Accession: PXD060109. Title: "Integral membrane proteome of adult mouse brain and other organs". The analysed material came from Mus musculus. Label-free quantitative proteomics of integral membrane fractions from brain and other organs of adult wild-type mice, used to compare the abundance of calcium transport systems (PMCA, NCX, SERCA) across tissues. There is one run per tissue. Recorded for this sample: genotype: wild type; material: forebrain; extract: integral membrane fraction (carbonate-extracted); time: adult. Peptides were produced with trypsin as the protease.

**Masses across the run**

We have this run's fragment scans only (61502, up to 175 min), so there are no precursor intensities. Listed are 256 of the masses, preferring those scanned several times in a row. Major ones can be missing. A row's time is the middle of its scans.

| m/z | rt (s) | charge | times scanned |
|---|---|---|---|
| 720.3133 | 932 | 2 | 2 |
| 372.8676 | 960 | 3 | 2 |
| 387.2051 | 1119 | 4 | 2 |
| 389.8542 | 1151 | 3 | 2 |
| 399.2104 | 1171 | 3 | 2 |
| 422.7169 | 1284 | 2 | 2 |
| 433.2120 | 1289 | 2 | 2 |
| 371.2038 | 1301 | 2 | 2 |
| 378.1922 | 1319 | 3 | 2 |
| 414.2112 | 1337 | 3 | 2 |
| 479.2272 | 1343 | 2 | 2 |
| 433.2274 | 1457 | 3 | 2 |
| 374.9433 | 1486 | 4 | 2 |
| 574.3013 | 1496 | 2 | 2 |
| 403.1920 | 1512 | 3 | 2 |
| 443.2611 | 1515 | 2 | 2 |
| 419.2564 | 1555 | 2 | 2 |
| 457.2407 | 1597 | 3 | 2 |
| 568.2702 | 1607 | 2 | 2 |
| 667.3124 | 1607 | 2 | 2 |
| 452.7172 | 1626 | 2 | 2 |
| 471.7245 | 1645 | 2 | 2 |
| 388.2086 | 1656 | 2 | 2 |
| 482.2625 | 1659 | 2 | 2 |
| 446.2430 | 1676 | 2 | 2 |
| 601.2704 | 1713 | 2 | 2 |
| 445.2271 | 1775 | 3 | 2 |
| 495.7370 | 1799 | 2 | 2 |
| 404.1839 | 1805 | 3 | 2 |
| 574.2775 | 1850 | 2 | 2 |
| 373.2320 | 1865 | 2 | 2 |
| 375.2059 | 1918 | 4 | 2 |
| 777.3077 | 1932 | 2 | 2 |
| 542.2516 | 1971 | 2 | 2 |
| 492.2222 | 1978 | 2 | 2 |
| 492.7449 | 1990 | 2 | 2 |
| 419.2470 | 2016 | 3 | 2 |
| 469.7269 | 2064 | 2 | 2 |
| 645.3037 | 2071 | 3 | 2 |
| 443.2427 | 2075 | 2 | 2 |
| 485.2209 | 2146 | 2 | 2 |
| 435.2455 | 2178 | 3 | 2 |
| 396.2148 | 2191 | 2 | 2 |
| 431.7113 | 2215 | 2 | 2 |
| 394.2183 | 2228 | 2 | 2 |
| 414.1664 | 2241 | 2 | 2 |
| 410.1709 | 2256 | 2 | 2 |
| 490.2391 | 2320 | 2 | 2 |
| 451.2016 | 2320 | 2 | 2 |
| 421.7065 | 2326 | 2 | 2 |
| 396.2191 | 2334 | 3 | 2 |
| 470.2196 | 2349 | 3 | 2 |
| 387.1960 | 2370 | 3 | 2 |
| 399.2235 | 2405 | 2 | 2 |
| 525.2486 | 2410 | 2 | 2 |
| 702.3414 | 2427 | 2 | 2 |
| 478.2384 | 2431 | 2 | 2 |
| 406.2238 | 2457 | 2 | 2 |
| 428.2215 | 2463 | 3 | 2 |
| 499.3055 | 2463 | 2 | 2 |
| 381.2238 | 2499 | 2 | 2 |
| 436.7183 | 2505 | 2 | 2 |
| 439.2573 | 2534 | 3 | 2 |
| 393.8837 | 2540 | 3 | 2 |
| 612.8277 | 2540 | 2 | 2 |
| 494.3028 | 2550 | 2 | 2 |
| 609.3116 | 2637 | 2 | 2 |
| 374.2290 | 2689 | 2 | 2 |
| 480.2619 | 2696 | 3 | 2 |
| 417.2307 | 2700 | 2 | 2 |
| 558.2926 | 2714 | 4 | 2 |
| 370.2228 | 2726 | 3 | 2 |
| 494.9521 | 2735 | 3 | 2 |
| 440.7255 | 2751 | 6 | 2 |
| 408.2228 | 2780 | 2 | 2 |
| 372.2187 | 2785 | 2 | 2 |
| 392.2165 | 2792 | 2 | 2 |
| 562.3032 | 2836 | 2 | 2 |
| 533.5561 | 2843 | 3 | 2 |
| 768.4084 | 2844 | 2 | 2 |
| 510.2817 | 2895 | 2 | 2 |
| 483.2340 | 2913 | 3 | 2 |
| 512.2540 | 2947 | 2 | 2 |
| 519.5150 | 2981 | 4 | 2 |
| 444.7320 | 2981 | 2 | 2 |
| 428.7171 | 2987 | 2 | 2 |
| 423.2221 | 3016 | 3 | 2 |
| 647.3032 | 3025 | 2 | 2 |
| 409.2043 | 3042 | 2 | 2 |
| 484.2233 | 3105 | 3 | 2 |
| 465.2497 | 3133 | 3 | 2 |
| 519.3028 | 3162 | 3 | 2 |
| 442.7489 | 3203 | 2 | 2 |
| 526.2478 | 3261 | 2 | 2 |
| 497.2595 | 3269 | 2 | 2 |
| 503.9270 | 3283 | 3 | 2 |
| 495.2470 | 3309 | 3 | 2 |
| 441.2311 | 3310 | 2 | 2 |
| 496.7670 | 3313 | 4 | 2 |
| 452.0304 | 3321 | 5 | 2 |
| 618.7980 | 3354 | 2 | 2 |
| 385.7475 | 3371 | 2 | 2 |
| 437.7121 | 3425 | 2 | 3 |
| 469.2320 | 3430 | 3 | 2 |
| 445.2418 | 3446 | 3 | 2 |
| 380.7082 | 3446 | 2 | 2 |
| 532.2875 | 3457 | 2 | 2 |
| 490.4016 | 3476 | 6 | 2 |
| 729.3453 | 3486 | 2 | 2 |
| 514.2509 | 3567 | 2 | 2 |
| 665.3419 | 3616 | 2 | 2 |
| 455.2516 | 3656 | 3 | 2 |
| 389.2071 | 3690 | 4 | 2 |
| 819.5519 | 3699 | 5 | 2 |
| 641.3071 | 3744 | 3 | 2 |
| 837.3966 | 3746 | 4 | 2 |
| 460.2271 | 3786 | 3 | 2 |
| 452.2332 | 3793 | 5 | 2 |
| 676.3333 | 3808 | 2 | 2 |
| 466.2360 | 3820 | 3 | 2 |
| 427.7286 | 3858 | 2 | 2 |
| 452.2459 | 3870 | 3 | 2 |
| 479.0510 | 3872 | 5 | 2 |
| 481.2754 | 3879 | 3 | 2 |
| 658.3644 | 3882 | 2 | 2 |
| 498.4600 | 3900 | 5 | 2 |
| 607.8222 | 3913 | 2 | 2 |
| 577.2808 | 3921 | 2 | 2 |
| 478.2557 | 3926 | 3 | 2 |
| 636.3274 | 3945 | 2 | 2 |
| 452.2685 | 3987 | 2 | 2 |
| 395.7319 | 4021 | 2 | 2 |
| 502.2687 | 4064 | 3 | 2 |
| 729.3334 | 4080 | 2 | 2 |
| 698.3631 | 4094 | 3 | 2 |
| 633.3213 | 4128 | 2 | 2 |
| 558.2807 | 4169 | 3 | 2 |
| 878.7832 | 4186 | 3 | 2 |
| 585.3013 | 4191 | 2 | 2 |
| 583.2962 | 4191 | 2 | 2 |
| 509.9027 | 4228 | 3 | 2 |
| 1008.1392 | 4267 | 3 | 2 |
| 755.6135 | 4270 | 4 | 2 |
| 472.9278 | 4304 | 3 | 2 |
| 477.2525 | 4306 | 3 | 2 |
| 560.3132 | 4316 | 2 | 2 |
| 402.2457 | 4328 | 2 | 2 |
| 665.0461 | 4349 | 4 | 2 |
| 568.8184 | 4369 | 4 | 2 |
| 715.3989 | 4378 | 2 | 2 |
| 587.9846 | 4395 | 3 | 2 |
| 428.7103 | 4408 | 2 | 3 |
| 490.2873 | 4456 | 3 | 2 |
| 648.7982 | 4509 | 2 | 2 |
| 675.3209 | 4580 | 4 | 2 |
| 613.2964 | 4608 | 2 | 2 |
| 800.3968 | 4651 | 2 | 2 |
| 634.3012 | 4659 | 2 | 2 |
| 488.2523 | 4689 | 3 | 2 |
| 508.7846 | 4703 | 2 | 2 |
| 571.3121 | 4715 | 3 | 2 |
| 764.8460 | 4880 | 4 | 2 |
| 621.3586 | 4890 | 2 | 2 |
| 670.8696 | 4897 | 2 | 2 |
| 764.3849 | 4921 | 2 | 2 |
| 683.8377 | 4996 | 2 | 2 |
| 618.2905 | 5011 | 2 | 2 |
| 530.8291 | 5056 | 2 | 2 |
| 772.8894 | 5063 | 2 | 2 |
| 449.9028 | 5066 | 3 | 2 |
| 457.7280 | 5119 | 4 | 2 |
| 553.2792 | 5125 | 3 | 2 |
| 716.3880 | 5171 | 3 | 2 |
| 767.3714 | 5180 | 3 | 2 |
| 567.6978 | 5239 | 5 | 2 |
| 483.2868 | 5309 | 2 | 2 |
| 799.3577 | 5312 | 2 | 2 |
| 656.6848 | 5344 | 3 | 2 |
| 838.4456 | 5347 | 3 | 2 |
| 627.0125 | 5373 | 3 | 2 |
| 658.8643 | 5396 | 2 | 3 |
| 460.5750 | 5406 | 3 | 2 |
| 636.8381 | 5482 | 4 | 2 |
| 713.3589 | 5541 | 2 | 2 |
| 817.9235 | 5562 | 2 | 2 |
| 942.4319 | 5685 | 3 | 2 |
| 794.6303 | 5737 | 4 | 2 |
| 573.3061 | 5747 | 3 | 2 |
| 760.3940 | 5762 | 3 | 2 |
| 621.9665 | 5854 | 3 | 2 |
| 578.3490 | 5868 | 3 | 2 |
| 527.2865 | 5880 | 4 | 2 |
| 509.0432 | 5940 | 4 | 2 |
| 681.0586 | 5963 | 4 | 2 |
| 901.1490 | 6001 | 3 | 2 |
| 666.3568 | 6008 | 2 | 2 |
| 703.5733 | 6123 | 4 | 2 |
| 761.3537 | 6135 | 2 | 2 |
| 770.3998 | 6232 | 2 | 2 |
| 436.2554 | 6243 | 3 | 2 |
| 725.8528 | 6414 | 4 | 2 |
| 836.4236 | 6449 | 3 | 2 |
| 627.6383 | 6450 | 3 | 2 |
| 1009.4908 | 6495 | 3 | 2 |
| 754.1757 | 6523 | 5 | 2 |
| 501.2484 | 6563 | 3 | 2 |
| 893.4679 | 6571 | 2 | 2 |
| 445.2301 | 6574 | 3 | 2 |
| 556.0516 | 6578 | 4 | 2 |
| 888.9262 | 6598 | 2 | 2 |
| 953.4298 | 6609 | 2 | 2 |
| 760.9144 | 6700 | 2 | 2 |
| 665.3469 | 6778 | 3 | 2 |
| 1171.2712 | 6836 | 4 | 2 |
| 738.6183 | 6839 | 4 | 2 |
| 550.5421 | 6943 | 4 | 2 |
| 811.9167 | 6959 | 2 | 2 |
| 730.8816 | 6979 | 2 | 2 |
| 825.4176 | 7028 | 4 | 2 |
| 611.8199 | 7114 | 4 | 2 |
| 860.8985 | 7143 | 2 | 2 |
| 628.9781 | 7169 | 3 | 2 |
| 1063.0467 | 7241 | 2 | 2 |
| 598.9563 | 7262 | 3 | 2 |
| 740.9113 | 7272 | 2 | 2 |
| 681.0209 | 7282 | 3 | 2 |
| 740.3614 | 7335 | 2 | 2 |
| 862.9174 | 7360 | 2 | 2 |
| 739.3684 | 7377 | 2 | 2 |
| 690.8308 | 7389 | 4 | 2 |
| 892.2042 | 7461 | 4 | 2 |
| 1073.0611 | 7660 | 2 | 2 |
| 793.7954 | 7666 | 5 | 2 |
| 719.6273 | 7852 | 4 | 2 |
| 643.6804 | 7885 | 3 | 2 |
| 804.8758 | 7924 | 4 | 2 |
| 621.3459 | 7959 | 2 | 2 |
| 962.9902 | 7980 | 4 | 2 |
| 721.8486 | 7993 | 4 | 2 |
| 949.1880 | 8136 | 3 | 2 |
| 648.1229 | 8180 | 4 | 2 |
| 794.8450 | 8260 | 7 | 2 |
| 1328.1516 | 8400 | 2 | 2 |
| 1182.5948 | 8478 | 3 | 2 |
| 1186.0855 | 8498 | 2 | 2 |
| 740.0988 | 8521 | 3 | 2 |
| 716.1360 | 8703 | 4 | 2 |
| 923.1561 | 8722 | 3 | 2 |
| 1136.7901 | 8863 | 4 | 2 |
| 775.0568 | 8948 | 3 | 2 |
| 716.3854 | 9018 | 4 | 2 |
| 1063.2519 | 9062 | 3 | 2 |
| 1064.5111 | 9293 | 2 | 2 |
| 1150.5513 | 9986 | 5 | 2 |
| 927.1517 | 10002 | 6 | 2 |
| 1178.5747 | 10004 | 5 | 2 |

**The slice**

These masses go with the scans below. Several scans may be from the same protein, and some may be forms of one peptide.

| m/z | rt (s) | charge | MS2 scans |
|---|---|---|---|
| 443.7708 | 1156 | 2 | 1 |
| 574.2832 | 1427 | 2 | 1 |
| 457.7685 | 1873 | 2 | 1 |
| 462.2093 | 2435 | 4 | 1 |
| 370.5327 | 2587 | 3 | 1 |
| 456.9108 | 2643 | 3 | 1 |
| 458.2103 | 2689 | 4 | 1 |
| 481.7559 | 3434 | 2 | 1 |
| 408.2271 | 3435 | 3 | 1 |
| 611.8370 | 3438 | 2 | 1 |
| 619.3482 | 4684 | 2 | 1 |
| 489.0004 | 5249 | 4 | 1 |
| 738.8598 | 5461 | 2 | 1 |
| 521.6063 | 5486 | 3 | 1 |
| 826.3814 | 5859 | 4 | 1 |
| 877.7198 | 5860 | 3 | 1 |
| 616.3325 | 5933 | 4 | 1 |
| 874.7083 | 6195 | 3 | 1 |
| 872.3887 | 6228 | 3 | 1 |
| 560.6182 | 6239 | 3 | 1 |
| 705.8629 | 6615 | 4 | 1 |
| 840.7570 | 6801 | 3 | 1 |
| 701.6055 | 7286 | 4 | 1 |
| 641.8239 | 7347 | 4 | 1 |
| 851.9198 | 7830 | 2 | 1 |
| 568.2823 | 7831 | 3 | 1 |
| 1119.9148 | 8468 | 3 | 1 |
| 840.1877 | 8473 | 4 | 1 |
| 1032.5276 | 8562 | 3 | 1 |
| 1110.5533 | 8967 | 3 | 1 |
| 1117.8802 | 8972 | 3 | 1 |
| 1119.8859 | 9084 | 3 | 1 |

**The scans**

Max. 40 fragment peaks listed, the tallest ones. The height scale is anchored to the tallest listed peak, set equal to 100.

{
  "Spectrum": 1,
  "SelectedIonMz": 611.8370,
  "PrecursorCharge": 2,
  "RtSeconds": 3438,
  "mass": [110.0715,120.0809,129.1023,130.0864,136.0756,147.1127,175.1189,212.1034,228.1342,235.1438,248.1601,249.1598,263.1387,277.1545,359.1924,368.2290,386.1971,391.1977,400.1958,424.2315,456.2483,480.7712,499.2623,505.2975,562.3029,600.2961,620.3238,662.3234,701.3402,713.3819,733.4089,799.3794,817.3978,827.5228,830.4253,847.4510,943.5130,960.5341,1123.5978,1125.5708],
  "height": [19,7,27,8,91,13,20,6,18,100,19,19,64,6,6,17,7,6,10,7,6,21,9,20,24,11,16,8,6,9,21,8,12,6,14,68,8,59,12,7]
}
First choice: VYINLDKETK
Conf.: firm
Explained peaks: 147.1127 is y1, 248.1601 is y2, 505.2975 is y4, 620.3238 is y5, 733.4089 is y6, 847.4510 is y7, 424.2315 is y7^2, 960.5341 is y8, 480.7712 is y8^2, 1123.5978 is y9, 562.3029 is y9^2, 263.1387 is b2, 129.1023 is y1-18, 130.0864 is y1-17, 359.1924 is y3-18, 830.4253 is y7-17, 943.5130 is y8-17, 235.1438 is a2, 228.1342 is int(IN), 249.1598 is int(YI-28), 277.1545 is int(YI), 391.1977 is int(YIN), 456.2483 is int(INLD), 136.0756 is imm. Y

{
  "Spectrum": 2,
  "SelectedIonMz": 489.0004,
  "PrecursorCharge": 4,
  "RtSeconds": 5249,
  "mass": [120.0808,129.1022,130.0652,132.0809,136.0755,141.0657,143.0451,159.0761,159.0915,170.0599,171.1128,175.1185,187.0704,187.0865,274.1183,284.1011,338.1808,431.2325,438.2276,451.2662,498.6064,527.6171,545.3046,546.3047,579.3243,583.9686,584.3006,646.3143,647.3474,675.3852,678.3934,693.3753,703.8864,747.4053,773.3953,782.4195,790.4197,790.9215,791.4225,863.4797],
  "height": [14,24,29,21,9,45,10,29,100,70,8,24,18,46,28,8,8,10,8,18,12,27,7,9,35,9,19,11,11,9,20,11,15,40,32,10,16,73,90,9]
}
First choice: ADWSSLSRDEKVQLYR
Conf.: firm
Explained peaks: 175.1185 is y1, 338.1808 is y2, 451.2662 is y3, 579.3243 is y4, 678.3934 is y5, 647.3474 is y10^2, 703.8864 is y11^2, 747.4053 is y12^2, 498.6064 is y12^3, 790.9215 is y13^2, 527.6171 is y13^3, 187.0704 is b2, 159.0761 is a2, 274.1183 is int(WS), 136.0755 is imm. Y, 159.0915 is imm. W, 791.4225 is y13^2+i

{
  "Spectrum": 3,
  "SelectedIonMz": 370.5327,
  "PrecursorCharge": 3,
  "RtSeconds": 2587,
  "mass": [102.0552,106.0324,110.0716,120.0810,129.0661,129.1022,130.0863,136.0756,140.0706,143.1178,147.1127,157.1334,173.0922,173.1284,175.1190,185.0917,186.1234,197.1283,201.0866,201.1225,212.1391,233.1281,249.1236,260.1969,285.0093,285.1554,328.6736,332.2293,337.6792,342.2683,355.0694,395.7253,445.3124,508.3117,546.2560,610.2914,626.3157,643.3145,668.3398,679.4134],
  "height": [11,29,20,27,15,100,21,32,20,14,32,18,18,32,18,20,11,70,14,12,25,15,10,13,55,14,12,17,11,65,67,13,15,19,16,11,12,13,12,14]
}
First choice: ETAEAYLGKK
Conf.: good
Explained peaks: 147.1127 is y1, 332.2293 is y3, 445.3124 is y4, 679.4134 is y6, 129.1022 is y1-18, 130.0863 is y1-17, 395.7253 is y7-18^2, 102.0552 is a1, 136.0756 is imm. Y

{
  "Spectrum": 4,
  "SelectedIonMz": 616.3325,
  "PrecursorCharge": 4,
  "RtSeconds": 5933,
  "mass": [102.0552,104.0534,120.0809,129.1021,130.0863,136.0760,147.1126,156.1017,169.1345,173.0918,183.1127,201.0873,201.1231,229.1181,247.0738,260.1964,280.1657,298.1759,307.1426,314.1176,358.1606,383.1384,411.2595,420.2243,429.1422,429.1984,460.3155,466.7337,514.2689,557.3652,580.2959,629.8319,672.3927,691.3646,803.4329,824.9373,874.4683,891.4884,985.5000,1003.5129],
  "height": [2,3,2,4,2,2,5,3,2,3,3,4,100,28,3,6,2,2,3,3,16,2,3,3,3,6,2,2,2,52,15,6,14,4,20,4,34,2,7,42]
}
First choice: unidentified
Seems to contain ions of: DIEAMDPSILK, 2+, precursor 616.32. Ions: 147.1126 is y1, 229.1181 is b2, 260.1964 is y2, 358.1606 is b3, 429.1984 is b4, 460.3155 is y4, 557.3652 is y5, 672.3927 is y6, 803.4329 is y7, 874.4683 is y8, 1003.5129 is y9

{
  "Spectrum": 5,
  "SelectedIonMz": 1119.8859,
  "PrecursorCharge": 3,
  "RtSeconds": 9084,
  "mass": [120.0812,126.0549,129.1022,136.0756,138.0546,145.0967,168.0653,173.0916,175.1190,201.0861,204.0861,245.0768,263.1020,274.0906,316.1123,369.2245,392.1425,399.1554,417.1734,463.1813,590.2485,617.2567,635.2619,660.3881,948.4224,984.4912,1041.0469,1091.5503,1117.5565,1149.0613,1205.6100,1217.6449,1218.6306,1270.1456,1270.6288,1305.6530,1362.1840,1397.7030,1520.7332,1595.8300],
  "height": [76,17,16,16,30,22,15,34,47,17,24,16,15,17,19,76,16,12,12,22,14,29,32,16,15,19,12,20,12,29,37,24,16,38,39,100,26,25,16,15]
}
First choice: TAFDEAIAELDTLNEESYKDS[Formyl]TLIMQLLR
Conf.: tentative
Not ruled out: TAFDEAIAELDTLNEESYKDST[Formyl]LIMQLLR - speculative
Explained peaks (best match): 175.1190 is y1, 660.3881 is y5, 1217.6449 is y10, 1595.8300 is y13, 984.4912 is y16^2, 1041.0469 is y17^2, 1091.5503 is y18^2, 1149.0613 is y19^2, 1205.6100 is y20^2, 1270.1456 is y21^2, 1305.6530 is y22^2, 1362.1840 is y23^2, 1397.7030 is y24^2, 173.0916 is b2, 635.2619 is b6, 948.4224 is b9, 417.1734 is b4-18, 617.2567 is b6-18, 145.0967 is a2, 201.0861 is int(EA), 245.0768 is int(DE), 263.1020 is int(FD), 316.1123 is int(DEA), 392.1425 is int(FDE), 463.1813 is int(AFDE), 120.0812 is imm. F, 136.0756 is imm. Y

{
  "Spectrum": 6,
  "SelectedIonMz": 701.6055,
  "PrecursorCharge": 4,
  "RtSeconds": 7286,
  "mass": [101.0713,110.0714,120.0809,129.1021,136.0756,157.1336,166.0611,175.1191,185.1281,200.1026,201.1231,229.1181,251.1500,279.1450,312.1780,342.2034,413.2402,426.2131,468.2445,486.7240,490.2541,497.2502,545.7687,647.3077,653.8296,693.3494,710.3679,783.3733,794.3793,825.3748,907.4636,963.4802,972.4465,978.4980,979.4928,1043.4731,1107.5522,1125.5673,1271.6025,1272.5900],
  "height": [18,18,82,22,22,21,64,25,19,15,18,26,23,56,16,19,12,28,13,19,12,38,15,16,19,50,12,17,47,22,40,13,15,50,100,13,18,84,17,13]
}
First choice: [Gln->pyro-Glu]-QKEVNENFAIDLIAQQPVNEVEHR
Conf.: firm
Explained peaks: 175.1191 is y1, 312.1780 is y2, 783.3733 is y6, 979.4928 is y8, 490.2541 is y8^2, 1107.5522 is y9, 653.8296 is y11^2, 710.3679 is y12^2, 468.2445 is b4, 825.3748 is b7, 972.4465 is b8, 486.7240 is b8^2, 1043.4731 is b9, 1271.6025 is b11, 545.7687 is y9-17^2, 157.1336 is int(AI-28), 185.1281 is int(AI), 200.1026 is int(AQ), 201.1231 is int(EV-28), 229.1181 is int(EV), 342.2034 is int(IDL), 413.2402 is int(AIDL), 101.0713 is imm. Q, 110.0714 is imm. H, 120.0809 is imm. F

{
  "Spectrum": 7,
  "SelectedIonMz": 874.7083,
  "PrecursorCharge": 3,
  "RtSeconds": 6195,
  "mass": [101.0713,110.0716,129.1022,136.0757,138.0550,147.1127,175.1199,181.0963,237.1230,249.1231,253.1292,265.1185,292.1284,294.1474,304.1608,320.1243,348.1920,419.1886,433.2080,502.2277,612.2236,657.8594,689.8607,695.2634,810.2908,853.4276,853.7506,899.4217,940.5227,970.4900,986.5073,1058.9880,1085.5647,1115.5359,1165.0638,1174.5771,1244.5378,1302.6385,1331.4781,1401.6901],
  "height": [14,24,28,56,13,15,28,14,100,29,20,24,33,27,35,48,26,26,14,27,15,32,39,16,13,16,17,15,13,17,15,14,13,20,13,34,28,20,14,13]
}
First choice: TYSWDNAQVILAGNKC[Trioxidation]DM[Oxidation]EDER
Conf.: speculative
Explained peaks: 175.1199 is y1, 304.1608 is y2, 419.1886 is y3, 695.2634 is y5, 810.2908 is y6, 1331.4781 is y11, 265.1185 is b2, 1401.6901 is b13-18, 237.1230 is a2, 101.0713 is imm. Q, 136.0757 is imm. Y

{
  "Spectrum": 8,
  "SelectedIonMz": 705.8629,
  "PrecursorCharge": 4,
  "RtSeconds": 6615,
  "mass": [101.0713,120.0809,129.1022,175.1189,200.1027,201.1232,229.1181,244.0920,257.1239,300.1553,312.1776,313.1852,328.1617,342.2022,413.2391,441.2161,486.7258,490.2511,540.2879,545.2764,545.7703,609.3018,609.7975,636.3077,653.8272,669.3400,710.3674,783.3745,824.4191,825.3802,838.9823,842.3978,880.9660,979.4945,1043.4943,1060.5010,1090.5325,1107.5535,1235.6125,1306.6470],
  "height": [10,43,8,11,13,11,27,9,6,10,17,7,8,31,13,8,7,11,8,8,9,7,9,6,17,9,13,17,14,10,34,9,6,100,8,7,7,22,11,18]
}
Compared with scan 6, this peptide measures about 17.03 Da heavier. Recurring here: that scan's y1, y2, y6, y8, y8^2, y9, y11^2 and y12^2. Moved by the same mass: scan 6's b7 to 842.3978, b9 to 1060.5010.
First choice: QKEVNENFAIDLIAQQPVNEVEHR
Conf.: firm
Explained peaks: 175.1189 is y1, 312.1776 is y2, 441.2161 is y3, 540.2879 is y4, 783.3745 is y6, 979.4945 is y8, 490.2511 is y8^2, 1107.5535 is y9, 1235.6125 is y10, 1306.6470 is y11, 653.8272 is y11^2, 710.3674 is y12^2, 824.4191 is y14^2, 880.9660 is y15^2, 842.3978 is b7, 1060.5010 is b9, 1090.5325 is y9-17, 545.2764 is y9-18^2, 545.7703 is y9-17^2, 609.3018 is y10-18^2, 609.7975 is y10-17^2, 120.0809 is b2-18^2, 825.3802 is b7-17, 486.7258 is b8-17^2, 101.0713 is a1, 200.1027 is int(AQ), 201.1232 is int(EV-28), 229.1181 is int(EV), 244.0920 is int(NE), 257.1239 is int(QQ), 300.1553 is int(AID), 313.1852 is int(IAQ), 328.1617 is int(AQQ), 342.2022 is int(IDL), 413.2391 is int(AIDL)

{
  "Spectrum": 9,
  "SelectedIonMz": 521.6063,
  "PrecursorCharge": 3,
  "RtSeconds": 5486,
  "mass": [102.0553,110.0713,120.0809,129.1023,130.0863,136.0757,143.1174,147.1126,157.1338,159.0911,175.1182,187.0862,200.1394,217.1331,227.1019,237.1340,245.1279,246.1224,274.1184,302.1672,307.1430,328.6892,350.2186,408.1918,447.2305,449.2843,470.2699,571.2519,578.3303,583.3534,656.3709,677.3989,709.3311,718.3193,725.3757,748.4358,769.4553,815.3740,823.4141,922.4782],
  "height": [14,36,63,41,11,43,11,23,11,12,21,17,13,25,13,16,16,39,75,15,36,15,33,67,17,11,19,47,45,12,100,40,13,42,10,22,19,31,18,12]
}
First choice: VIHVEVAPFYTC[Carbamidomethyl]K
Conf.: firm
Explained peaks: 147.1126 is y1, 307.1430 is y2, 408.1918 is y3, 571.2519 is y4, 718.3193 is y5, 815.3740 is y6, 350.2186 is b3, 449.2843 is b4, 578.3303 is b5, 677.3989 is b6, 748.4358 is b7, 129.1023 is y1-18, 130.0863 is y1-17, 217.1331 is int(PF-28), 237.1340 is int(HV), 245.1279 is int(PF), 102.0553 is imm. E, 110.0713 is imm. H, 120.0809 is imm. F, 136.0757 is imm. Y

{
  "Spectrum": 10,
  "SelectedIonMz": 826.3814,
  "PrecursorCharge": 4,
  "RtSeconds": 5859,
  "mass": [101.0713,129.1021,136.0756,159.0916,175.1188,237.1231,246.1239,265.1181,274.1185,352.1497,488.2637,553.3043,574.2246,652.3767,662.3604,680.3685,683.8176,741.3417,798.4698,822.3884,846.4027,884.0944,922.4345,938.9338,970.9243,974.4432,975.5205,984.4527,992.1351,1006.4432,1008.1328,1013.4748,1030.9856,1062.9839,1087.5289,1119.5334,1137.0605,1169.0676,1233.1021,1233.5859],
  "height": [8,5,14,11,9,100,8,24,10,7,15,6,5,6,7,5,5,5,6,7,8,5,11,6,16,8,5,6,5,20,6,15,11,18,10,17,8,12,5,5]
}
First choice: TYSWDNAQVILAGNKC[Carbamidomethyl]DM[Oxidation]EDERVVSTER
Conf.: firm
Explained peaks: 175.1188 is y1, 975.5205 is y8, 488.2637 is y8^2, 683.8176 is y11^2, 741.3417 is y12^2, 970.9243 is y16^2, 1006.4432 is y17^2, 1062.9839 is y18^2, 1119.5334 is y19^2, 1169.0676 is y20^2, 1233.1021 is y21^2, 822.3884 is y21^3, 884.0944 is y23^3, 922.4345 is y24^3, 984.4527 is y25^3, 1013.4748 is y26^3, 265.1181 is b2, 352.1497 is b3, 974.4432 is y17-64^2, 1030.9856 is y18-64^2, 1087.5289 is y19-64^2, 1137.0605 is y20-64^2, 237.1231 is a2, 246.1239 is int(SW-28), 274.1185 is int(SW), 101.0713 is imm. Q, 136.0756 is imm. Y, 159.0916 is imm. W

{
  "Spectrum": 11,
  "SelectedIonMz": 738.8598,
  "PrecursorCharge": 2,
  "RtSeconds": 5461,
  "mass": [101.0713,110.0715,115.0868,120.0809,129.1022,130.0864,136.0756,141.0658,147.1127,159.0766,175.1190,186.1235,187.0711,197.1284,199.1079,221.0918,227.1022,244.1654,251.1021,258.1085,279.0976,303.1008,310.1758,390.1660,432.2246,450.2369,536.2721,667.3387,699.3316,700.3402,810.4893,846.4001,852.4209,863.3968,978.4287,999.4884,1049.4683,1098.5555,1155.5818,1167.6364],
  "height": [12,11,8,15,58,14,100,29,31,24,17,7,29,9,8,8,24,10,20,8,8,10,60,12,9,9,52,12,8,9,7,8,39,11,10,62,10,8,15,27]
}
First choice: YGTGVFGQSEYLR
Conf.: firm
Explained peaks: 175.1190 is y1, 667.3387 is y5, 852.4209 is y7, 999.4884 is y8, 1098.5555 is y9, 1155.5818 is y10, 221.0918 is b2, 432.2246 is int(VFGQ), 101.0713 is imm. Q, 120.0809 is imm. F, 136.0756 is imm. Y

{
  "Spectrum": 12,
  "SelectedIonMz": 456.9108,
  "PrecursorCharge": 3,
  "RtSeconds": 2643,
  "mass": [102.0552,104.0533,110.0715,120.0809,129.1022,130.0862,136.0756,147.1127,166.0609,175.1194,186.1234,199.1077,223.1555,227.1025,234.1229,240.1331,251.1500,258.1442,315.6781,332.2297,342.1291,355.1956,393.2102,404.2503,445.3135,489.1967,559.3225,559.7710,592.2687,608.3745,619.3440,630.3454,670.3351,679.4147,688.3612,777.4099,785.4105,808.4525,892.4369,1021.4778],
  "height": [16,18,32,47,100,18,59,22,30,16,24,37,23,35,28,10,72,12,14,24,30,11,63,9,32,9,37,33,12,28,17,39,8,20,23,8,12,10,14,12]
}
Compared with scan 3, the neutral mass is about 259.13 Da heavier. Recurring here: that scan's y1, y3, y4 and y6.
First choice: MKETAEAYLGKK
Conf.: firm
Explained peaks: 147.1127 is y1, 332.2297 is y3, 445.3135 is y4, 608.3745 is y5, 679.4147 is y6, 808.4525 is y7, 619.3440 is y11^2, 129.1022 is y1-18, 130.0862 is y1-17, 102.0552 is imm. E, 104.0533 is imm. M, 136.0756 is imm. Y
Another precursor seems to contribute: LHPEDFPEKEK, 3+, precursor 456.90. Ions: 251.1500 is b2, 404.2503 is y3, 592.2687 is b5, 630.3454 is y5, 777.4099 is y6, 892.4369 is y7, 1021.4778 is y8

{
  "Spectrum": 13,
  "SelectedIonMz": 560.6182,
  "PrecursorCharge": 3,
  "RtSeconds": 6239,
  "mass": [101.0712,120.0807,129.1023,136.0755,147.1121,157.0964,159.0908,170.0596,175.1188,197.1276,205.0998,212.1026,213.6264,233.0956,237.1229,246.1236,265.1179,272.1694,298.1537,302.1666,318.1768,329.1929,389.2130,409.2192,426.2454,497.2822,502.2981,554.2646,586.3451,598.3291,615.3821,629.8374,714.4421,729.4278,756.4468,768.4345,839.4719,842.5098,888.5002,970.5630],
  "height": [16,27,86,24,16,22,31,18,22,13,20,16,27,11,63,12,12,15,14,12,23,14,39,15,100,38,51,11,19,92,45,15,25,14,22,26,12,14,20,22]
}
First choice: TYSWDNAQVILAGNK
Conf.: firm
Explained peaks: 147.1121 is y1, 318.1768 is y3, 389.2130 is y4, 502.2981 is y5, 615.3821 is y6, 842.5098 is y8, 265.1179 is b2, 129.1023 is y1-18, 237.1229 is a2, 101.0712 is imm. Q, 136.0755 is imm. Y, 159.0908 is imm. W
Another precursor seems to contribute: AKPVVSFIAGITAPPGR, 3+, precursor 561.00. Ions: 175.1188 is y1, 329.1929 is y3, 426.2454 is y4, 497.2822 is y5, 598.3291 is y6, 729.4278 is b7, 768.4345 is y8, 839.4719 is y9

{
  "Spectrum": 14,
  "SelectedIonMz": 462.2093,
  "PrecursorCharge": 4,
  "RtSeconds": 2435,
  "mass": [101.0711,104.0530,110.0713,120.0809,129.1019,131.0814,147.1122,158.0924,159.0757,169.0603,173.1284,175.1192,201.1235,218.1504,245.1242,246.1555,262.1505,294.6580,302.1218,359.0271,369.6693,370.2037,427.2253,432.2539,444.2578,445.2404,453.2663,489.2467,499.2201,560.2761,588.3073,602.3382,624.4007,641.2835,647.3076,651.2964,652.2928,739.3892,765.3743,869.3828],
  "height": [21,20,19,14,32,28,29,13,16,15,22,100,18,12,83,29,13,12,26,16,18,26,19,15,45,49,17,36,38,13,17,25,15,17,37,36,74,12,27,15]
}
First choice: M[Oxidation]RHEAPMQMASAQDAR
Conf.: firm
Explained peaks: 175.1192 is y1, 246.1555 is y2, 489.2467 is y4, 245.1242 is y4^2, 560.2761 is y5, 647.3076 is y6, 641.2835 is b5, 369.6693 is b6^2, 869.3828 is b7, 499.2201 is b8^2, 158.0924 is y1-17, 131.0814 is int(AS-28), 159.0757 is int(AS), 101.0711 is imm. Q, 104.0530 is imm. M, 110.0713 is imm. H

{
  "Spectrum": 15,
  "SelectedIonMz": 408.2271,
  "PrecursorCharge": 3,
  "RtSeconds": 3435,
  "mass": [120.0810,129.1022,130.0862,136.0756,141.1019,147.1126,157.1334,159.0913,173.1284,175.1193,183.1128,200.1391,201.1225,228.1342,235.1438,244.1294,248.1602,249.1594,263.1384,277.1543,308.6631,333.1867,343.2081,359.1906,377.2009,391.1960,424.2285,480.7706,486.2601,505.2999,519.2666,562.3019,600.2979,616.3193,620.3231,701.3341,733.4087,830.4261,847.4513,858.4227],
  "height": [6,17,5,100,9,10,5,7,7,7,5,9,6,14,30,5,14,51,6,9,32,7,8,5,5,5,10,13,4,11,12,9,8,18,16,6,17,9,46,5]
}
Same neutral mass as scan 1, in a different charge state and at about the same time. The peaks in common include scan 1's y2, y4, y5, y6, y7, y7^2, y8^2 and y9^2.
First choice: VYINLDKETK
Conf.: firm
Explained peaks: 147.1126 is y1, 248.1602 is y2, 377.2009 is y3, 505.2999 is y4, 620.3231 is y5, 733.4087 is y6, 847.4513 is y7, 424.2285 is y7^2, 480.7706 is y8^2, 562.3019 is y9^2, 263.1384 is b2, 129.1022 is y1-18, 130.0862 is y1-17, 359.1906 is y3-18, 830.4261 is y7-17, 235.1438 is a2, 200.1391 is int(IN-28), 228.1342 is int(IN), 244.1294 is int(DK), 249.1594 is int(YI-28), 277.1543 is int(YI), 391.1960 is int(YIN), 136.0756 is imm. Y

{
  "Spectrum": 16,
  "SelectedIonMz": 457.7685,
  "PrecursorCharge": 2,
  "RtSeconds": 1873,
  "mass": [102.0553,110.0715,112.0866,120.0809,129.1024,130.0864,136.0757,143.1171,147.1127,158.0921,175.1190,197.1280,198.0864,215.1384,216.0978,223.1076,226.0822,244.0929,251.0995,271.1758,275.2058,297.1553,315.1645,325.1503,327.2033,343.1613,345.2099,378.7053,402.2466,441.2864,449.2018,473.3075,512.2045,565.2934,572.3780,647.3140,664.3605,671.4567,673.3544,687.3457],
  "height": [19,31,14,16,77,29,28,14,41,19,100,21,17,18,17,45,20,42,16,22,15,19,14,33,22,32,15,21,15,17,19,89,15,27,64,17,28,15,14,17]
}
First choice: [Formyl]-NTVVPTKK
Conf.: fair
Not ruled out: NT[Formyl]VVPTKK - speculative
Explained peaks (best match): 147.1127 is y1, 275.2058 is y2, 473.3075 is y4, 572.3780 is y5, 244.0929 is b2, 343.1613 is b3, 129.1024 is y1-18, 130.0864 is y1-17, 226.0822 is b2-18, 325.1503 is b3-18, 216.0978 is a2, 315.1645 is a3, 327.2033 is int(PTK)

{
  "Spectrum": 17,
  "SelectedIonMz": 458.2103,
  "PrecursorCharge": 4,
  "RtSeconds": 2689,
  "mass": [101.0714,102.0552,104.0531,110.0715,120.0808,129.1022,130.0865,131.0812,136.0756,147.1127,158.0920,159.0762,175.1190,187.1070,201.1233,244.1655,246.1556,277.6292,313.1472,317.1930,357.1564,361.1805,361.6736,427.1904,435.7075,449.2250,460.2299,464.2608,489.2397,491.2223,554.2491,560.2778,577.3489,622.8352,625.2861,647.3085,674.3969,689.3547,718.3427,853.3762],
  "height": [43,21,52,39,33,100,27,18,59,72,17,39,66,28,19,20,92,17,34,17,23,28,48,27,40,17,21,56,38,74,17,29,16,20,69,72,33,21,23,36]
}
Relative to scan 14, this peptide measures about 16.00 Da lighter. Shared peaks include that scan's y1, y2, y4, y5 and y6. Shifted by that mass, divided by the ion's charge: scan 14's b5 to 625.2861, b6^2 to 361.6736, b7 to 853.3762, b8^2 to 491.2223.
First choice: MRHEAPMQMASAQDAR
Conf.: firm
Explained peaks: 175.1190 is y1, 246.1556 is y2, 361.1805 is y3, 489.2397 is y4, 560.2778 is y5, 647.3085 is y6, 718.3427 is y7, 554.2491 is b4, 277.6292 is b4^2, 625.2861 is b5, 313.1472 is b5^2, 361.6736 is b6^2, 853.3762 is b7, 427.1904 is b7^2, 491.2223 is b8^2, 158.0920 is y1-17, 131.0812 is int(AS-28), 159.0762 is int(AS), 357.1564 is int(PMQ), 101.0714 is imm. Q, 102.0552 is imm. E, 104.0531 is imm. M, 110.0715 is imm. H

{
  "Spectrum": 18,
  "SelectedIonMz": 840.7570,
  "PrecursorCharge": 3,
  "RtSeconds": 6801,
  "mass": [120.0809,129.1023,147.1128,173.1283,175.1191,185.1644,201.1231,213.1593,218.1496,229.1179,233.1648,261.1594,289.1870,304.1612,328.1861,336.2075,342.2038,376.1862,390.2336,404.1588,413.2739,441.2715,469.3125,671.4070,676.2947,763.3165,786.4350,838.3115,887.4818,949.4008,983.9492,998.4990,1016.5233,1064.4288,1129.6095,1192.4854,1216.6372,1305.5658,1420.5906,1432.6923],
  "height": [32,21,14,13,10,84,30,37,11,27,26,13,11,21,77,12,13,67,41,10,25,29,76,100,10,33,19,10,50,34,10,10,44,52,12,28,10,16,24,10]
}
First choice: LVDIIC[Carbamidomethyl]DKMSESLETDPAITAAK
Conf.: firm
Explained peaks: 147.1128 is y1, 218.1496 is y2, 289.1870 is y3, 390.2336 is y4, 671.4070 is y7, 336.2075 is y7^2, 786.4350 is y8, 887.4818 is y9, 1016.5233 is y10, 1129.6095 is y11, 1216.6372 is y12, 983.9492 is y18^2, 213.1593 is b2, 328.1861 is b3, 441.2715 is b4, 129.1023 is y1-18, 201.1231 is y2-17, 185.1644 is a2, 413.2739 is a4, 229.1179 is int(DI), 342.2038 is int(DII), 404.1588 is int(C[Carbamidomethyl]DK)

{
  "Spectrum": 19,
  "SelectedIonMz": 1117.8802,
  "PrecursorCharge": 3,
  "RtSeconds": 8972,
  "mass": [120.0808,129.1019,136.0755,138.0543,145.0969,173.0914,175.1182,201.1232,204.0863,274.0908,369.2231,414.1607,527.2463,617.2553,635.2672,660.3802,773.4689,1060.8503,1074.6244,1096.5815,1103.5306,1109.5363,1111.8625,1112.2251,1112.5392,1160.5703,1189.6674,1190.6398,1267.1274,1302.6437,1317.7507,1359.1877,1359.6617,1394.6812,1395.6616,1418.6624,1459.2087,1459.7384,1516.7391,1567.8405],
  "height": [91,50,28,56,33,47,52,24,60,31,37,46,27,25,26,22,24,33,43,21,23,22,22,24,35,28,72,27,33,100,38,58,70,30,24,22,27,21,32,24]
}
First choice: TAFDEAIAELDTLNEESYKDSTLIMQLLR with a sodium ion in place of a proton (+21.982 Da) (unlocalised)
Conf.: good
Explained peaks: 175.1182 is y1, 660.3802 is y5, 773.4689 is y6, 1074.6244 is y9, 1189.6674 is y10, 1317.7507 is y11, 1567.8405 is y13, 1267.1274 is y21^2, 1302.6437 is y22^2, 1359.1877 is y23^2, 1394.6812 is y24^2, 1459.2087 is y25^2, 1516.7391 is y26^2, 173.0914 is b2, 635.2672 is b6, 617.2553 is b6-18, 145.0969 is a2, 1111.8625 is parent-18^3, 1112.2251 is parent-17^3, 120.0808 is imm. F, 136.0755 is imm. Y

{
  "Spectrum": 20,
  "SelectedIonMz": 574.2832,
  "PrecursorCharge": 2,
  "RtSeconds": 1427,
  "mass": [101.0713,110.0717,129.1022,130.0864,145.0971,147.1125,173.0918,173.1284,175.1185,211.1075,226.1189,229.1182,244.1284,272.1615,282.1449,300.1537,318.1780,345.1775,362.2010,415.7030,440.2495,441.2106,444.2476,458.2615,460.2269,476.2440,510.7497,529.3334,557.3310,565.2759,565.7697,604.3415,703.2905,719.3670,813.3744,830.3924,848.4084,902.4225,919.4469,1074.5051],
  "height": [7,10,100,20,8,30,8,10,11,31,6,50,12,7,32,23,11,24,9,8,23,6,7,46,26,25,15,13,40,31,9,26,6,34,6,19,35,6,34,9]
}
First choice: [Formyl]-VTAEDKGTGNK
Conf.: fair
Explained peaks: 147.1125 is y1, 318.1780 is y3, 476.2440 is y5, 604.3415 is y6, 719.3670 is y7, 848.4084 is y8, 919.4469 is y9, 460.2269 is y9^2, 510.7497 is y10^2, 229.1182 is b2, 300.1537 is b3, 830.3924 is b8, 415.7030 is b8^2, 129.1022 is y1-18, 130.0864 is y1-17, 244.1284 is y2-17, 902.4225 is y9-17, 211.1075 is b2-18, 282.1449 is b3-18, 272.1615 is a3, 565.2759 is parent-18^2, 565.7697 is parent-17^2, 145.0971 is int(TA-28), 173.0918 is int(TA)

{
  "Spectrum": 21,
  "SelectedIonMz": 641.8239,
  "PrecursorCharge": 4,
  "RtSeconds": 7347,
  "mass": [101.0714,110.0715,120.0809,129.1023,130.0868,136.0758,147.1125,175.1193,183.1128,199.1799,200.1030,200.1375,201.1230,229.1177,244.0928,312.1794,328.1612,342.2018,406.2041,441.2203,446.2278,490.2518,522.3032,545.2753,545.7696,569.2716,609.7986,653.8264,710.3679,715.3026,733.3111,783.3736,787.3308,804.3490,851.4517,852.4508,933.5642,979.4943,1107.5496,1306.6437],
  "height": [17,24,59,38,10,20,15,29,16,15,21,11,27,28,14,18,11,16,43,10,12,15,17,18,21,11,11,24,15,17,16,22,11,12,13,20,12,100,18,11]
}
Relative to scan 8, the neutral mass is about 256.16 Da lighter. Shared peaks include scan 8's y3, y6, y8, y8^2, y9, y11, y11^2 and y12^2. Shifted by that mass: that scan's b9 to 804.3490 (b7 here).
First choice: EVNENFAIDLIAQQPVNEVEHR
Conf.: firm
Explained peaks: 175.1193 is y1, 312.1794 is y2, 441.2203 is y3, 783.3736 is y6, 979.4943 is y8, 490.2518 is y8^2, 1107.5496 is y9, 1306.6437 is y11, 653.8264 is y11^2, 710.3679 is y12^2, 229.1177 is b2, 733.3111 is b6, 804.3490 is b7, 545.2753 is y9-18^2, 545.7696 is y9-17^2, 609.7986 is y10-17^2, 715.3026 is b6-18, 787.3308 is b7-17, 201.1230 is a2, 200.1030 is int(AQ), 244.0928 is int(NE), 328.1612 is int(AQQ), 342.2018 is int(IDL), 101.0714 is imm. Q, 110.0715 is imm. H, 120.0809 is imm. F

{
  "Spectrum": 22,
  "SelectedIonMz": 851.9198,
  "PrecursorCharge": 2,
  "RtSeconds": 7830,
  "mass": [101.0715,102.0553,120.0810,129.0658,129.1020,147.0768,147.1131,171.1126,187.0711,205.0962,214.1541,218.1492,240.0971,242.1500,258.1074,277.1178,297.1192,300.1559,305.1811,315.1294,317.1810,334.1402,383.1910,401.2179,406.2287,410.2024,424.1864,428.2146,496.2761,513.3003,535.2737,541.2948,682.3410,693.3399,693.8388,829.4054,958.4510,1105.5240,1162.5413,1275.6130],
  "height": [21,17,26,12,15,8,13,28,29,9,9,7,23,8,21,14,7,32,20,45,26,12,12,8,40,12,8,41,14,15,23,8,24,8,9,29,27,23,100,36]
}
First choice: LGEQLGFEFFETSAK
Conf.: firm
Explained peaks: 147.1131 is y1, 218.1492 is y2, 305.1811 is y3, 406.2287 is y4, 535.2737 is y5, 682.3410 is y6, 829.4054 is y7, 958.4510 is y8, 1105.5240 is y9, 1162.5413 is y10, 1275.6130 is y11, 171.1126 is b2, 300.1559 is b3, 428.2146 is b4, 541.2948 is b5, 129.1020 is y1-18, 693.3399 is y12-18^2, 693.8388 is y12-17^2, 410.2024 is b4-18, 513.3003 is a5, 187.0711 is int(GE), 205.0962 is int(GF), 214.1541 is int(QL-28), 240.0971 is int(EQ-18), 242.1500 is int(QL), 258.1074 is int(EQ), 277.1178 is int(FE), 297.1192 is int(GEQ-18), 315.1294 is int(GEQ), 334.1402 is int(GFE), 424.1864 is int(FEF), 101.0715 is imm. Q, 102.0553 is imm. E, 120.0810 is imm. F

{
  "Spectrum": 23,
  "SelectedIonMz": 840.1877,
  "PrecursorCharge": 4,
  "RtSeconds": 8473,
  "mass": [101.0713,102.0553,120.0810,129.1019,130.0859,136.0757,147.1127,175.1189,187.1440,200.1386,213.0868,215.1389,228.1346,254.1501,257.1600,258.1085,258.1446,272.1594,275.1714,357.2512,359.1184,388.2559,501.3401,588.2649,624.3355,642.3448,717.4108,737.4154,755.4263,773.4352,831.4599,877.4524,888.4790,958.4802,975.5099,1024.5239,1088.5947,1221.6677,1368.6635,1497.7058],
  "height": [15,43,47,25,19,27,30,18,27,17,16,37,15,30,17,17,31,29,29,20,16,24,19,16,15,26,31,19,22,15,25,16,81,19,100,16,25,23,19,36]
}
First choice: LTGLTSSIPDMILGHLFSQEELSGNSELIQK
Conf.: good
Explained peaks: 147.1127 is y1, 275.1714 is y2, 388.2559 is y3, 501.3401 is y4, 717.4108 is y6, 831.4599 is y7, 888.4790 is y8, 975.5099 is y9, 1088.5947 is y10, 215.1389 is b2, 272.1594 is b3, 773.4352 is b8, 129.1019 is y1-18, 130.0859 is y1-17, 257.1600 is y2-18, 258.1446 is y2-17, 958.4802 is y9-17, 254.1501 is b3-18, 642.3448 is b7-18, 755.4263 is b8-18, 187.1440 is a2, 213.0868 is int(PD), 258.1085 is int(QE), 101.0713 is imm. Q, 102.0553 is imm. E, 120.0810 is imm. F

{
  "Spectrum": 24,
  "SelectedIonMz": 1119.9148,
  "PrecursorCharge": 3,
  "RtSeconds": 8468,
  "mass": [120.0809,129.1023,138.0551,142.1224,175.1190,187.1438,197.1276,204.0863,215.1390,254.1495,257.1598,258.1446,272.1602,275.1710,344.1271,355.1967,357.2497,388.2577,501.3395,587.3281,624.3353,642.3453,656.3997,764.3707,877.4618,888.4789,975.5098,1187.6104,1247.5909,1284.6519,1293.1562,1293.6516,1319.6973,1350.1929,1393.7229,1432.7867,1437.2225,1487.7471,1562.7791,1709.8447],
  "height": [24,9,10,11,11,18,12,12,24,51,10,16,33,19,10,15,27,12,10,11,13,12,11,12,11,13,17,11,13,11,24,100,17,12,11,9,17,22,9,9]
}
The same neutral mass as scan 23, at another charge and at about the same time. Recurring here: that scan's b2, b3, y2, y3, y4, y8 and y9.
First choice: LTGLTSSIPDMILGHLFSQEELSGNSELIQK
Conf.: good
Explained peaks: 275.1710 is y2, 388.2577 is y3, 501.3395 is y4, 888.4789 is y8, 975.5098 is y9, 1293.1562 is y23^2, 215.1390 is b2, 272.1602 is b3, 129.1023 is y1-18, 257.1598 is y2-18, 258.1446 is y2-17, 197.1276 is b2-18, 254.1495 is b3-18, 642.3453 is b7-18, 187.1438 is a2, 344.1271 is int(PDM), 120.0809 is imm. F

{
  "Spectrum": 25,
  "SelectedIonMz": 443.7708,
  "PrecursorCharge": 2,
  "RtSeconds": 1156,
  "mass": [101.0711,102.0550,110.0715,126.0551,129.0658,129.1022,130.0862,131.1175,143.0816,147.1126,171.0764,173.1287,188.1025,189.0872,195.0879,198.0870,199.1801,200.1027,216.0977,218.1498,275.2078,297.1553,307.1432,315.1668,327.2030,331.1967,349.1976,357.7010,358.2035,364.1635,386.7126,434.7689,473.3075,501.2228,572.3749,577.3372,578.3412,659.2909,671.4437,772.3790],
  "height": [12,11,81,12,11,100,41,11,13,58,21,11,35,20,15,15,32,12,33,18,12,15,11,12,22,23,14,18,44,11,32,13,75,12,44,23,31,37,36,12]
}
First choice: NTVVPTKK
Conf.: firm
Explained peaks: 147.1126 is y1, 275.2078 is y2, 473.3075 is y4, 572.3749 is y5, 671.4437 is y6, 216.0977 is b2, 315.1668 is b3, 129.1022 is y1-18, 130.0862 is y1-17, 198.0870 is b2-18, 297.1553 is b3-18, 188.1025 is a2, 434.7689 is parent-18^2, 327.2030 is int(PTK)
Another precursor seems to contribute: IISAHGC[Carbamidomethyl]K, 2+, precursor 443.23. Ions: 307.1432 is y2, 364.1635 is y3, 501.2228 is y4, 659.2909 is y6, 772.3790 is y7

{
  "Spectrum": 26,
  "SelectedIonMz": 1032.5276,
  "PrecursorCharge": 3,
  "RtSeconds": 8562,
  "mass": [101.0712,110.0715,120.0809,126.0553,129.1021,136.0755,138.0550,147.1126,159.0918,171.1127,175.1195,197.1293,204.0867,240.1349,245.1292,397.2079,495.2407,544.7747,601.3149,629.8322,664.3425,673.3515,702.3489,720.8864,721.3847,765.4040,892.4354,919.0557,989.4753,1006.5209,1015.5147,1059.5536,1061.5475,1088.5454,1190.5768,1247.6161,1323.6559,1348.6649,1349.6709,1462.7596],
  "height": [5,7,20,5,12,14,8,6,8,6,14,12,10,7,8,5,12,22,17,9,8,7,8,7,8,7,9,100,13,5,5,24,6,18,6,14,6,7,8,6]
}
First choice: no confident match

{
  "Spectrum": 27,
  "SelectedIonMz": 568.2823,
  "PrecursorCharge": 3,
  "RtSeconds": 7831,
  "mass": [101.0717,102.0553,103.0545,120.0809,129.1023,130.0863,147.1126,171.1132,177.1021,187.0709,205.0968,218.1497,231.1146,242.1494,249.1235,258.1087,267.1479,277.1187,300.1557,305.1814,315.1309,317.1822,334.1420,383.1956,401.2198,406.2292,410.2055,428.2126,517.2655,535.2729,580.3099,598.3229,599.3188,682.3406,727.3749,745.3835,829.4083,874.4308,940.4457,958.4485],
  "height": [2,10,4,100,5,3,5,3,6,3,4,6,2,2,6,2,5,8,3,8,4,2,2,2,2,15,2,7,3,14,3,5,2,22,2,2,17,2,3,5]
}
The same neutral mass as scan 22, in a different charge state and at about the same time. Shared peaks include scan 22's y1, y2, y3, y4, y5, y6, y7 and y8.
First choice: LGEQLGFEFFETSAK
Conf.: firm
Explained peaks: 147.1126 is y1, 218.1497 is y2, 305.1814 is y3, 406.2292 is y4, 535.2729 is y5, 682.3406 is y6, 829.4083 is y7, 958.4485 is y8, 171.1132 is b2, 300.1557 is b3, 428.2126 is b4, 598.3229 is b6, 745.3835 is b7, 874.4308 is b8, 129.1023 is y1-18, 130.0863 is y1-17, 517.2655 is y5-18, 940.4457 is y8-18, 410.2055 is b4-18, 580.3099 is b6-18, 727.3749 is b7-18, 177.1021 is int(GF-28), 187.0709 is int(GE), 205.0968 is int(GF), 242.1494 is int(QL), 249.1235 is int(FE-28), 258.1087 is int(EQ), 277.1187 is int(FE), 315.1309 is int(GEQ), 334.1420 is int(GFE), 101.0717 is imm. Q, 102.0553 is imm. E, 120.0809 is imm. F

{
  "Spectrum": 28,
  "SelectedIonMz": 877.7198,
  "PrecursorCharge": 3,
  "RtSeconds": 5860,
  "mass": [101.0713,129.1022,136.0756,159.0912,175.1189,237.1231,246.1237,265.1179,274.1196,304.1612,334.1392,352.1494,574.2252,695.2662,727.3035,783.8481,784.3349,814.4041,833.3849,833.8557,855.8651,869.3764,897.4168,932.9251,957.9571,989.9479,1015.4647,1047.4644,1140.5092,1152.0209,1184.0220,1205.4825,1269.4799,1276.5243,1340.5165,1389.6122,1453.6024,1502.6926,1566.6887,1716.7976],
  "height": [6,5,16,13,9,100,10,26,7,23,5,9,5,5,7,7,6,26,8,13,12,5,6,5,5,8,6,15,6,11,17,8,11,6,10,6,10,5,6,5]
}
Against scan 10, the neutral mass is about 671.36 Da lighter. The peaks in common include that scan's b2, b3 and y1. Shifted by that mass, divided by the ion's charge: that scan's y8 to 304.1612 (y2 here), y18^2 to 727.3035 (y12^2 here), y19^2 to 783.8481 (y13^2 here), y20^2 to 833.3849 (y14^2 here), y21^2 to 897.4168 (y15^2 here).
First choice: TYSWDNAQVILAGNKC[Carbamidomethyl]DM[Oxidation]EDER
Conf.: firm
Explained peaks: 175.1189 is y1, 304.1612 is y2, 695.2662 is y5, 1269.4799 is y10, 1340.5165 is y11, 1453.6024 is y12, 727.3035 is y12^2, 1566.6887 is y13, 783.8481 is y13^2, 833.3849 is y14^2, 897.4168 is y15^2, 932.9251 is y16^2, 989.9479 is y17^2, 1047.4644 is y18^2, 1140.5092 is y19^2, 1184.0220 is y20^2, 265.1179 is b2, 352.1494 is b3, 1205.4825 is y10-64, 1276.5243 is y11-64, 1389.6122 is y12-64, 1502.6926 is y13-64, 957.9571 is y17-64^2, 1015.4647 is y18-64^2, 1152.0209 is y20-64^2, 334.1392 is b3-18, 237.1231 is a2, 246.1237 is int(SW-28), 274.1196 is int(SW), 101.0713 is imm. Q, 136.0756 is imm. Y, 159.0912 is imm. W

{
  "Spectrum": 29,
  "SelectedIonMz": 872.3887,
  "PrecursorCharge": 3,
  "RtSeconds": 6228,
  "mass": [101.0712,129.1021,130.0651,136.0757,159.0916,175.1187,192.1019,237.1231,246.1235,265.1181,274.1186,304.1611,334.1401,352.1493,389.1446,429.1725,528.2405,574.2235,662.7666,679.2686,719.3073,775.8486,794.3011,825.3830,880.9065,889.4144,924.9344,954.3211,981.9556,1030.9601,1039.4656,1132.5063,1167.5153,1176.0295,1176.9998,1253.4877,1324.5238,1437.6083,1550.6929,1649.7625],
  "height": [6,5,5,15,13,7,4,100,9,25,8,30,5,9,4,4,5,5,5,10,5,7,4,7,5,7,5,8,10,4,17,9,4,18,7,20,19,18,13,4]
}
Against scan 28, the neutral mass is about 15.99 Da lighter. Recurring here: that scan's b2, b3, y1 and y2. Shifted by that mass, divided by the ion's charge: that scan's y5 to 679.2686, y10 to 1253.4877, y11 to 1324.5238, y12 to 1437.6083, y12^2 to 719.3073.
First choice: TYSWDNAQVILAGNKC[Carbamidomethyl]DMEDER
Conf.: firm
Explained peaks: 175.1187 is y1, 304.1611 is y2, 679.2686 is y5, 794.3011 is y6, 954.3211 is y7, 1253.4877 is y10, 1324.5238 is y11, 662.7666 is y11^2, 1437.6083 is y12, 719.3073 is y12^2, 1550.6929 is y13, 775.8486 is y13^2, 1649.7625 is y14, 825.3830 is y14^2, 889.4144 is y15^2, 924.9344 is y16^2, 981.9556 is y17^2, 1039.4656 is y18^2, 1132.5063 is y19^2, 1176.0295 is y20^2, 265.1181 is b2, 352.1493 is b3, 880.9065 is y15-17^2, 1030.9601 is y18-17^2, 1167.5153 is y20-17^2, 334.1401 is b3-18, 237.1231 is a2, 246.1235 is int(SW-28), 274.1186 is int(SW), 389.1446 is int(SWD), 429.1725 is int(DNAQ), 101.0712 is imm. Q, 136.0757 is imm. Y, 159.0916 is imm. W

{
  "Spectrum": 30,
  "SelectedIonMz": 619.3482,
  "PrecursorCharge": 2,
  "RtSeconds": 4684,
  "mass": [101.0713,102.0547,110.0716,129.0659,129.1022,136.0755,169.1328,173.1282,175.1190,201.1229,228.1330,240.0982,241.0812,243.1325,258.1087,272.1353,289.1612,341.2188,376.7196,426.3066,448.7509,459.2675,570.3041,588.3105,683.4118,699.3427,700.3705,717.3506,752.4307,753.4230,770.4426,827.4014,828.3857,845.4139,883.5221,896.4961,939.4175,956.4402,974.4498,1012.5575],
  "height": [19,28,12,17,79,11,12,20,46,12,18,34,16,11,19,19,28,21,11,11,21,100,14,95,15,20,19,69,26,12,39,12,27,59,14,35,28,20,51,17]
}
First choice: KLALELEHER
Conf.: tentative
Explained peaks: 175.1190 is y1, 426.3066 is b4, 102.0547 is imm. E, 110.0716 is imm. H
Another precursor seems to contribute: LKAIEQSIEQEEGLNR, 3+, precursor 619.66. Ions: 289.1612 is y2, 459.2675 is y4, 588.3105 is y5, 683.4118 is b6, 717.3506 is y6, 770.4426 is b7, 845.4139 is y7, 883.5221 is b8, 974.4498 is y8

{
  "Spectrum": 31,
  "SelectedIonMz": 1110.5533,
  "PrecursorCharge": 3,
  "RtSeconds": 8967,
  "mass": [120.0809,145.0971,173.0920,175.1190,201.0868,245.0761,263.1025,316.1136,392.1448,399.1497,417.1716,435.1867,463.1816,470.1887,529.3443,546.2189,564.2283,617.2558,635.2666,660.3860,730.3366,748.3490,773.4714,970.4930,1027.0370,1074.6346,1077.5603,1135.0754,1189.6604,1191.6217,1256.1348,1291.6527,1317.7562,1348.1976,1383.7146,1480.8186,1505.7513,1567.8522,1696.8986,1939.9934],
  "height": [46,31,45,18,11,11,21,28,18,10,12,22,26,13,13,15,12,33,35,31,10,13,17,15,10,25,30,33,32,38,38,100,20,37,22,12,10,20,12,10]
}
Relative to scan 19, the neutral mass is about 21.98 Da lighter. Recurring here: that scan's b6, y1, y5, y6, y9, y10, y11 and y13. Moved by the same mass, divided by the ion's charge: scan 19's y21^2 to 1256.1348, y22^2 to 1291.6527, y23^2 to 1348.1976, y24^2 to 1383.7146, y26^2 to 1505.7513.
First choice: TAFDEAIAELDTLNEESYKDSTLIMQLLR
Conf.: firm
Explained peaks: 175.1190 is y1, 529.3443 is y4, 660.3860 is y5, 773.4714 is y6, 1074.6346 is y9, 1189.6604 is y10, 1317.7562 is y11, 1480.8186 is y12, 1567.8522 is y13, 1696.8986 is y14, 1939.9934 is y16, 970.4930 is y16^2, 1027.0370 is y17^2, 1077.5603 is y18^2, 1135.0754 is y19^2, 1191.6217 is y20^2, 1256.1348 is y21^2, 1291.6527 is y22^2, 1348.1976 is y23^2, 1383.7146 is y24^2, 1505.7513 is y26^2, 173.0920 is b2, 435.1867 is b4, 564.2283 is b5, 635.2666 is b6, 748.3490 is b7, 546.2189 is b5-18, 617.2558 is b6-18, 730.3366 is b7-18, 145.0971 is a2, 201.0868 is int(EA), 245.0761 is int(DE), 263.1025 is int(FD), 316.1136 is int(DEA), 392.1448 is int(FDE), 463.1816 is int(AFDE), 120.0809 is imm. F

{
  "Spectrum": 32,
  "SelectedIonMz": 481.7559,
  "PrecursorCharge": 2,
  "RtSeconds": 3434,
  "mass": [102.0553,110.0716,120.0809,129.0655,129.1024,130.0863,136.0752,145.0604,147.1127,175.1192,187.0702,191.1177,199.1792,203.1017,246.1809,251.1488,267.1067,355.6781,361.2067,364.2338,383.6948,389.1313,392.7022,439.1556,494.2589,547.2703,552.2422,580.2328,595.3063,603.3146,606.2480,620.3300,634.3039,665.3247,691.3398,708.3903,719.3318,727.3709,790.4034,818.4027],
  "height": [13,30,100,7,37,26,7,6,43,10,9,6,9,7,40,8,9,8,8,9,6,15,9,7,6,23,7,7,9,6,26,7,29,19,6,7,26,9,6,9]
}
First choice: no confident match

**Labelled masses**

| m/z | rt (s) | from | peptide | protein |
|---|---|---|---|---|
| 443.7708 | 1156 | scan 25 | NTVVPTKK | Hspa5 |
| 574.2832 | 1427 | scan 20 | [Formyl]-VTAEDKGTGNK (uncertain) | Hspa5, if the peptide is right |
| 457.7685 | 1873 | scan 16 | [Formyl]-NTVVPTKK (site uncertain) | Hspa5 |
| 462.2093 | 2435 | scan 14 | M[Oxidation]RHEAPMQMASAQDAR | Rab3c |
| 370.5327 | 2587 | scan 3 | ETAEAYLGKK | Hspa5 |
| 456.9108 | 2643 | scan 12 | MKETAEAYLGKK | Hspa5 |
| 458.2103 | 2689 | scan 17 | MRHEAPMQMASAQDAR | Rab3c |
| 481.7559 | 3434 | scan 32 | no label | - |
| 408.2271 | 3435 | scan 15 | VYINLDKETK | Ndufs6 |
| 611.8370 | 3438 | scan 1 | VYINLDKETK | Ndufs6 |
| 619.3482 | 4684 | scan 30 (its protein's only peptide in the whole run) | KLALELEHER (uncertain) | Golga3, if the peptide is right (rests on one peptide) |
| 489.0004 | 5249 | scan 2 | ADWSSLSRDEKVQLYR | Cox4i1 |
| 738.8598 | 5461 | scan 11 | YGTGVFGQSEYLR | Protein C1orf43 homolog (Q8R092) |
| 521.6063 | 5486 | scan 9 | VIHVEVAPFYTC[Carbamidomethyl]K | Xpr1 |
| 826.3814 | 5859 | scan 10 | TYSWDNAQVILAGNKC[Carbamidomethyl]DM[Oxidation]EDERVVSTER | Rab3c |
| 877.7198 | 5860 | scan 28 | TYSWDNAQVILAGNKC[Carbamidomethyl]DM[Oxidation]EDER | Rab3c |
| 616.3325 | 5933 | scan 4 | no label | - |
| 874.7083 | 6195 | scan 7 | TYSWDNAQVILAGNKC[Trioxidation]DM[Oxidation]EDER (only a guess) | Rab3c, if the peptide is right |
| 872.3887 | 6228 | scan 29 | TYSWDNAQVILAGNKC[Carbamidomethyl]DMEDER | Rab3c |
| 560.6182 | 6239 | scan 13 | TYSWDNAQVILAGNK | Rab3c |
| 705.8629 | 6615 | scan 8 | QKEVNENFAIDLIAQQPVNEVEHR | Ndufs6 |
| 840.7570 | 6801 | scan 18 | LVDIIC[Carbamidomethyl]DKMSESLETDPAITAAK | Rab3c |
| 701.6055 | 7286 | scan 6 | [Gln->pyro-Glu]-QKEVNENFAIDLIAQQPVNEVEHR | Ndufs6 |
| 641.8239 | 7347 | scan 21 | EVNENFAIDLIAQQPVNEVEHR | Ndufs6 |
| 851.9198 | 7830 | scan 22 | LGEQLGFEFFETSAK | Rab3c |
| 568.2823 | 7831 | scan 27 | LGEQLGFEFFETSAK | Rab3c |
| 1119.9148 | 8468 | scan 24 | LTGLTSSIPDMILGHLFSQEELSGNSELIQK | Ndrg2 |
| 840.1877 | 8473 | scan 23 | LTGLTSSIPDMILGHLFSQEELSGNSELIQK | Ndrg2 |
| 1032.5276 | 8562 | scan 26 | no label | - |
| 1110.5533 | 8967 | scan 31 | TAFDEAIAELDTLNEESYKDSTLIMQLLR | Ywhab |
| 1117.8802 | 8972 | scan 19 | TAFDEAIAELDTLNEESYKDSTLIMQLLR and a sodium ion in place of a proton (+21.982 Da), position not fixed by the fragments | Ywhab |
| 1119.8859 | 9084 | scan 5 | TAFDEAIAELDTLNEESYKDS[Formyl]TLIMQLLR (site uncertain) | Ywhab |

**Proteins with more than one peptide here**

- Scans 1, 6, 8, 15 and 21: 3 peptides of NADH dehydrogenase [ubiquinone] iron-sulfur protein 6, mitochondrial (Ndufs6, P52503). These scans cover residues 52-75 and 91-100 of its 116 residues.
- Scans 3, 12, 16 and 25: 3 peptides of Endoplasmic reticulum chaperone BiP (Hspa5, P20029). These scans cover residues 154-165 and 441-448 of its 655 residues. Scan 20 may belong here too.
- Scans 10, 13, 14, 17, 18, 22, 27, 28 and 29: 6 peptides of Ras-related protein Rab-3C (Rab3c, P62823). These scans cover residues 1-16, 130-157, 161-175 and 187-209 of its 227 residues. Scan 7 may belong here too.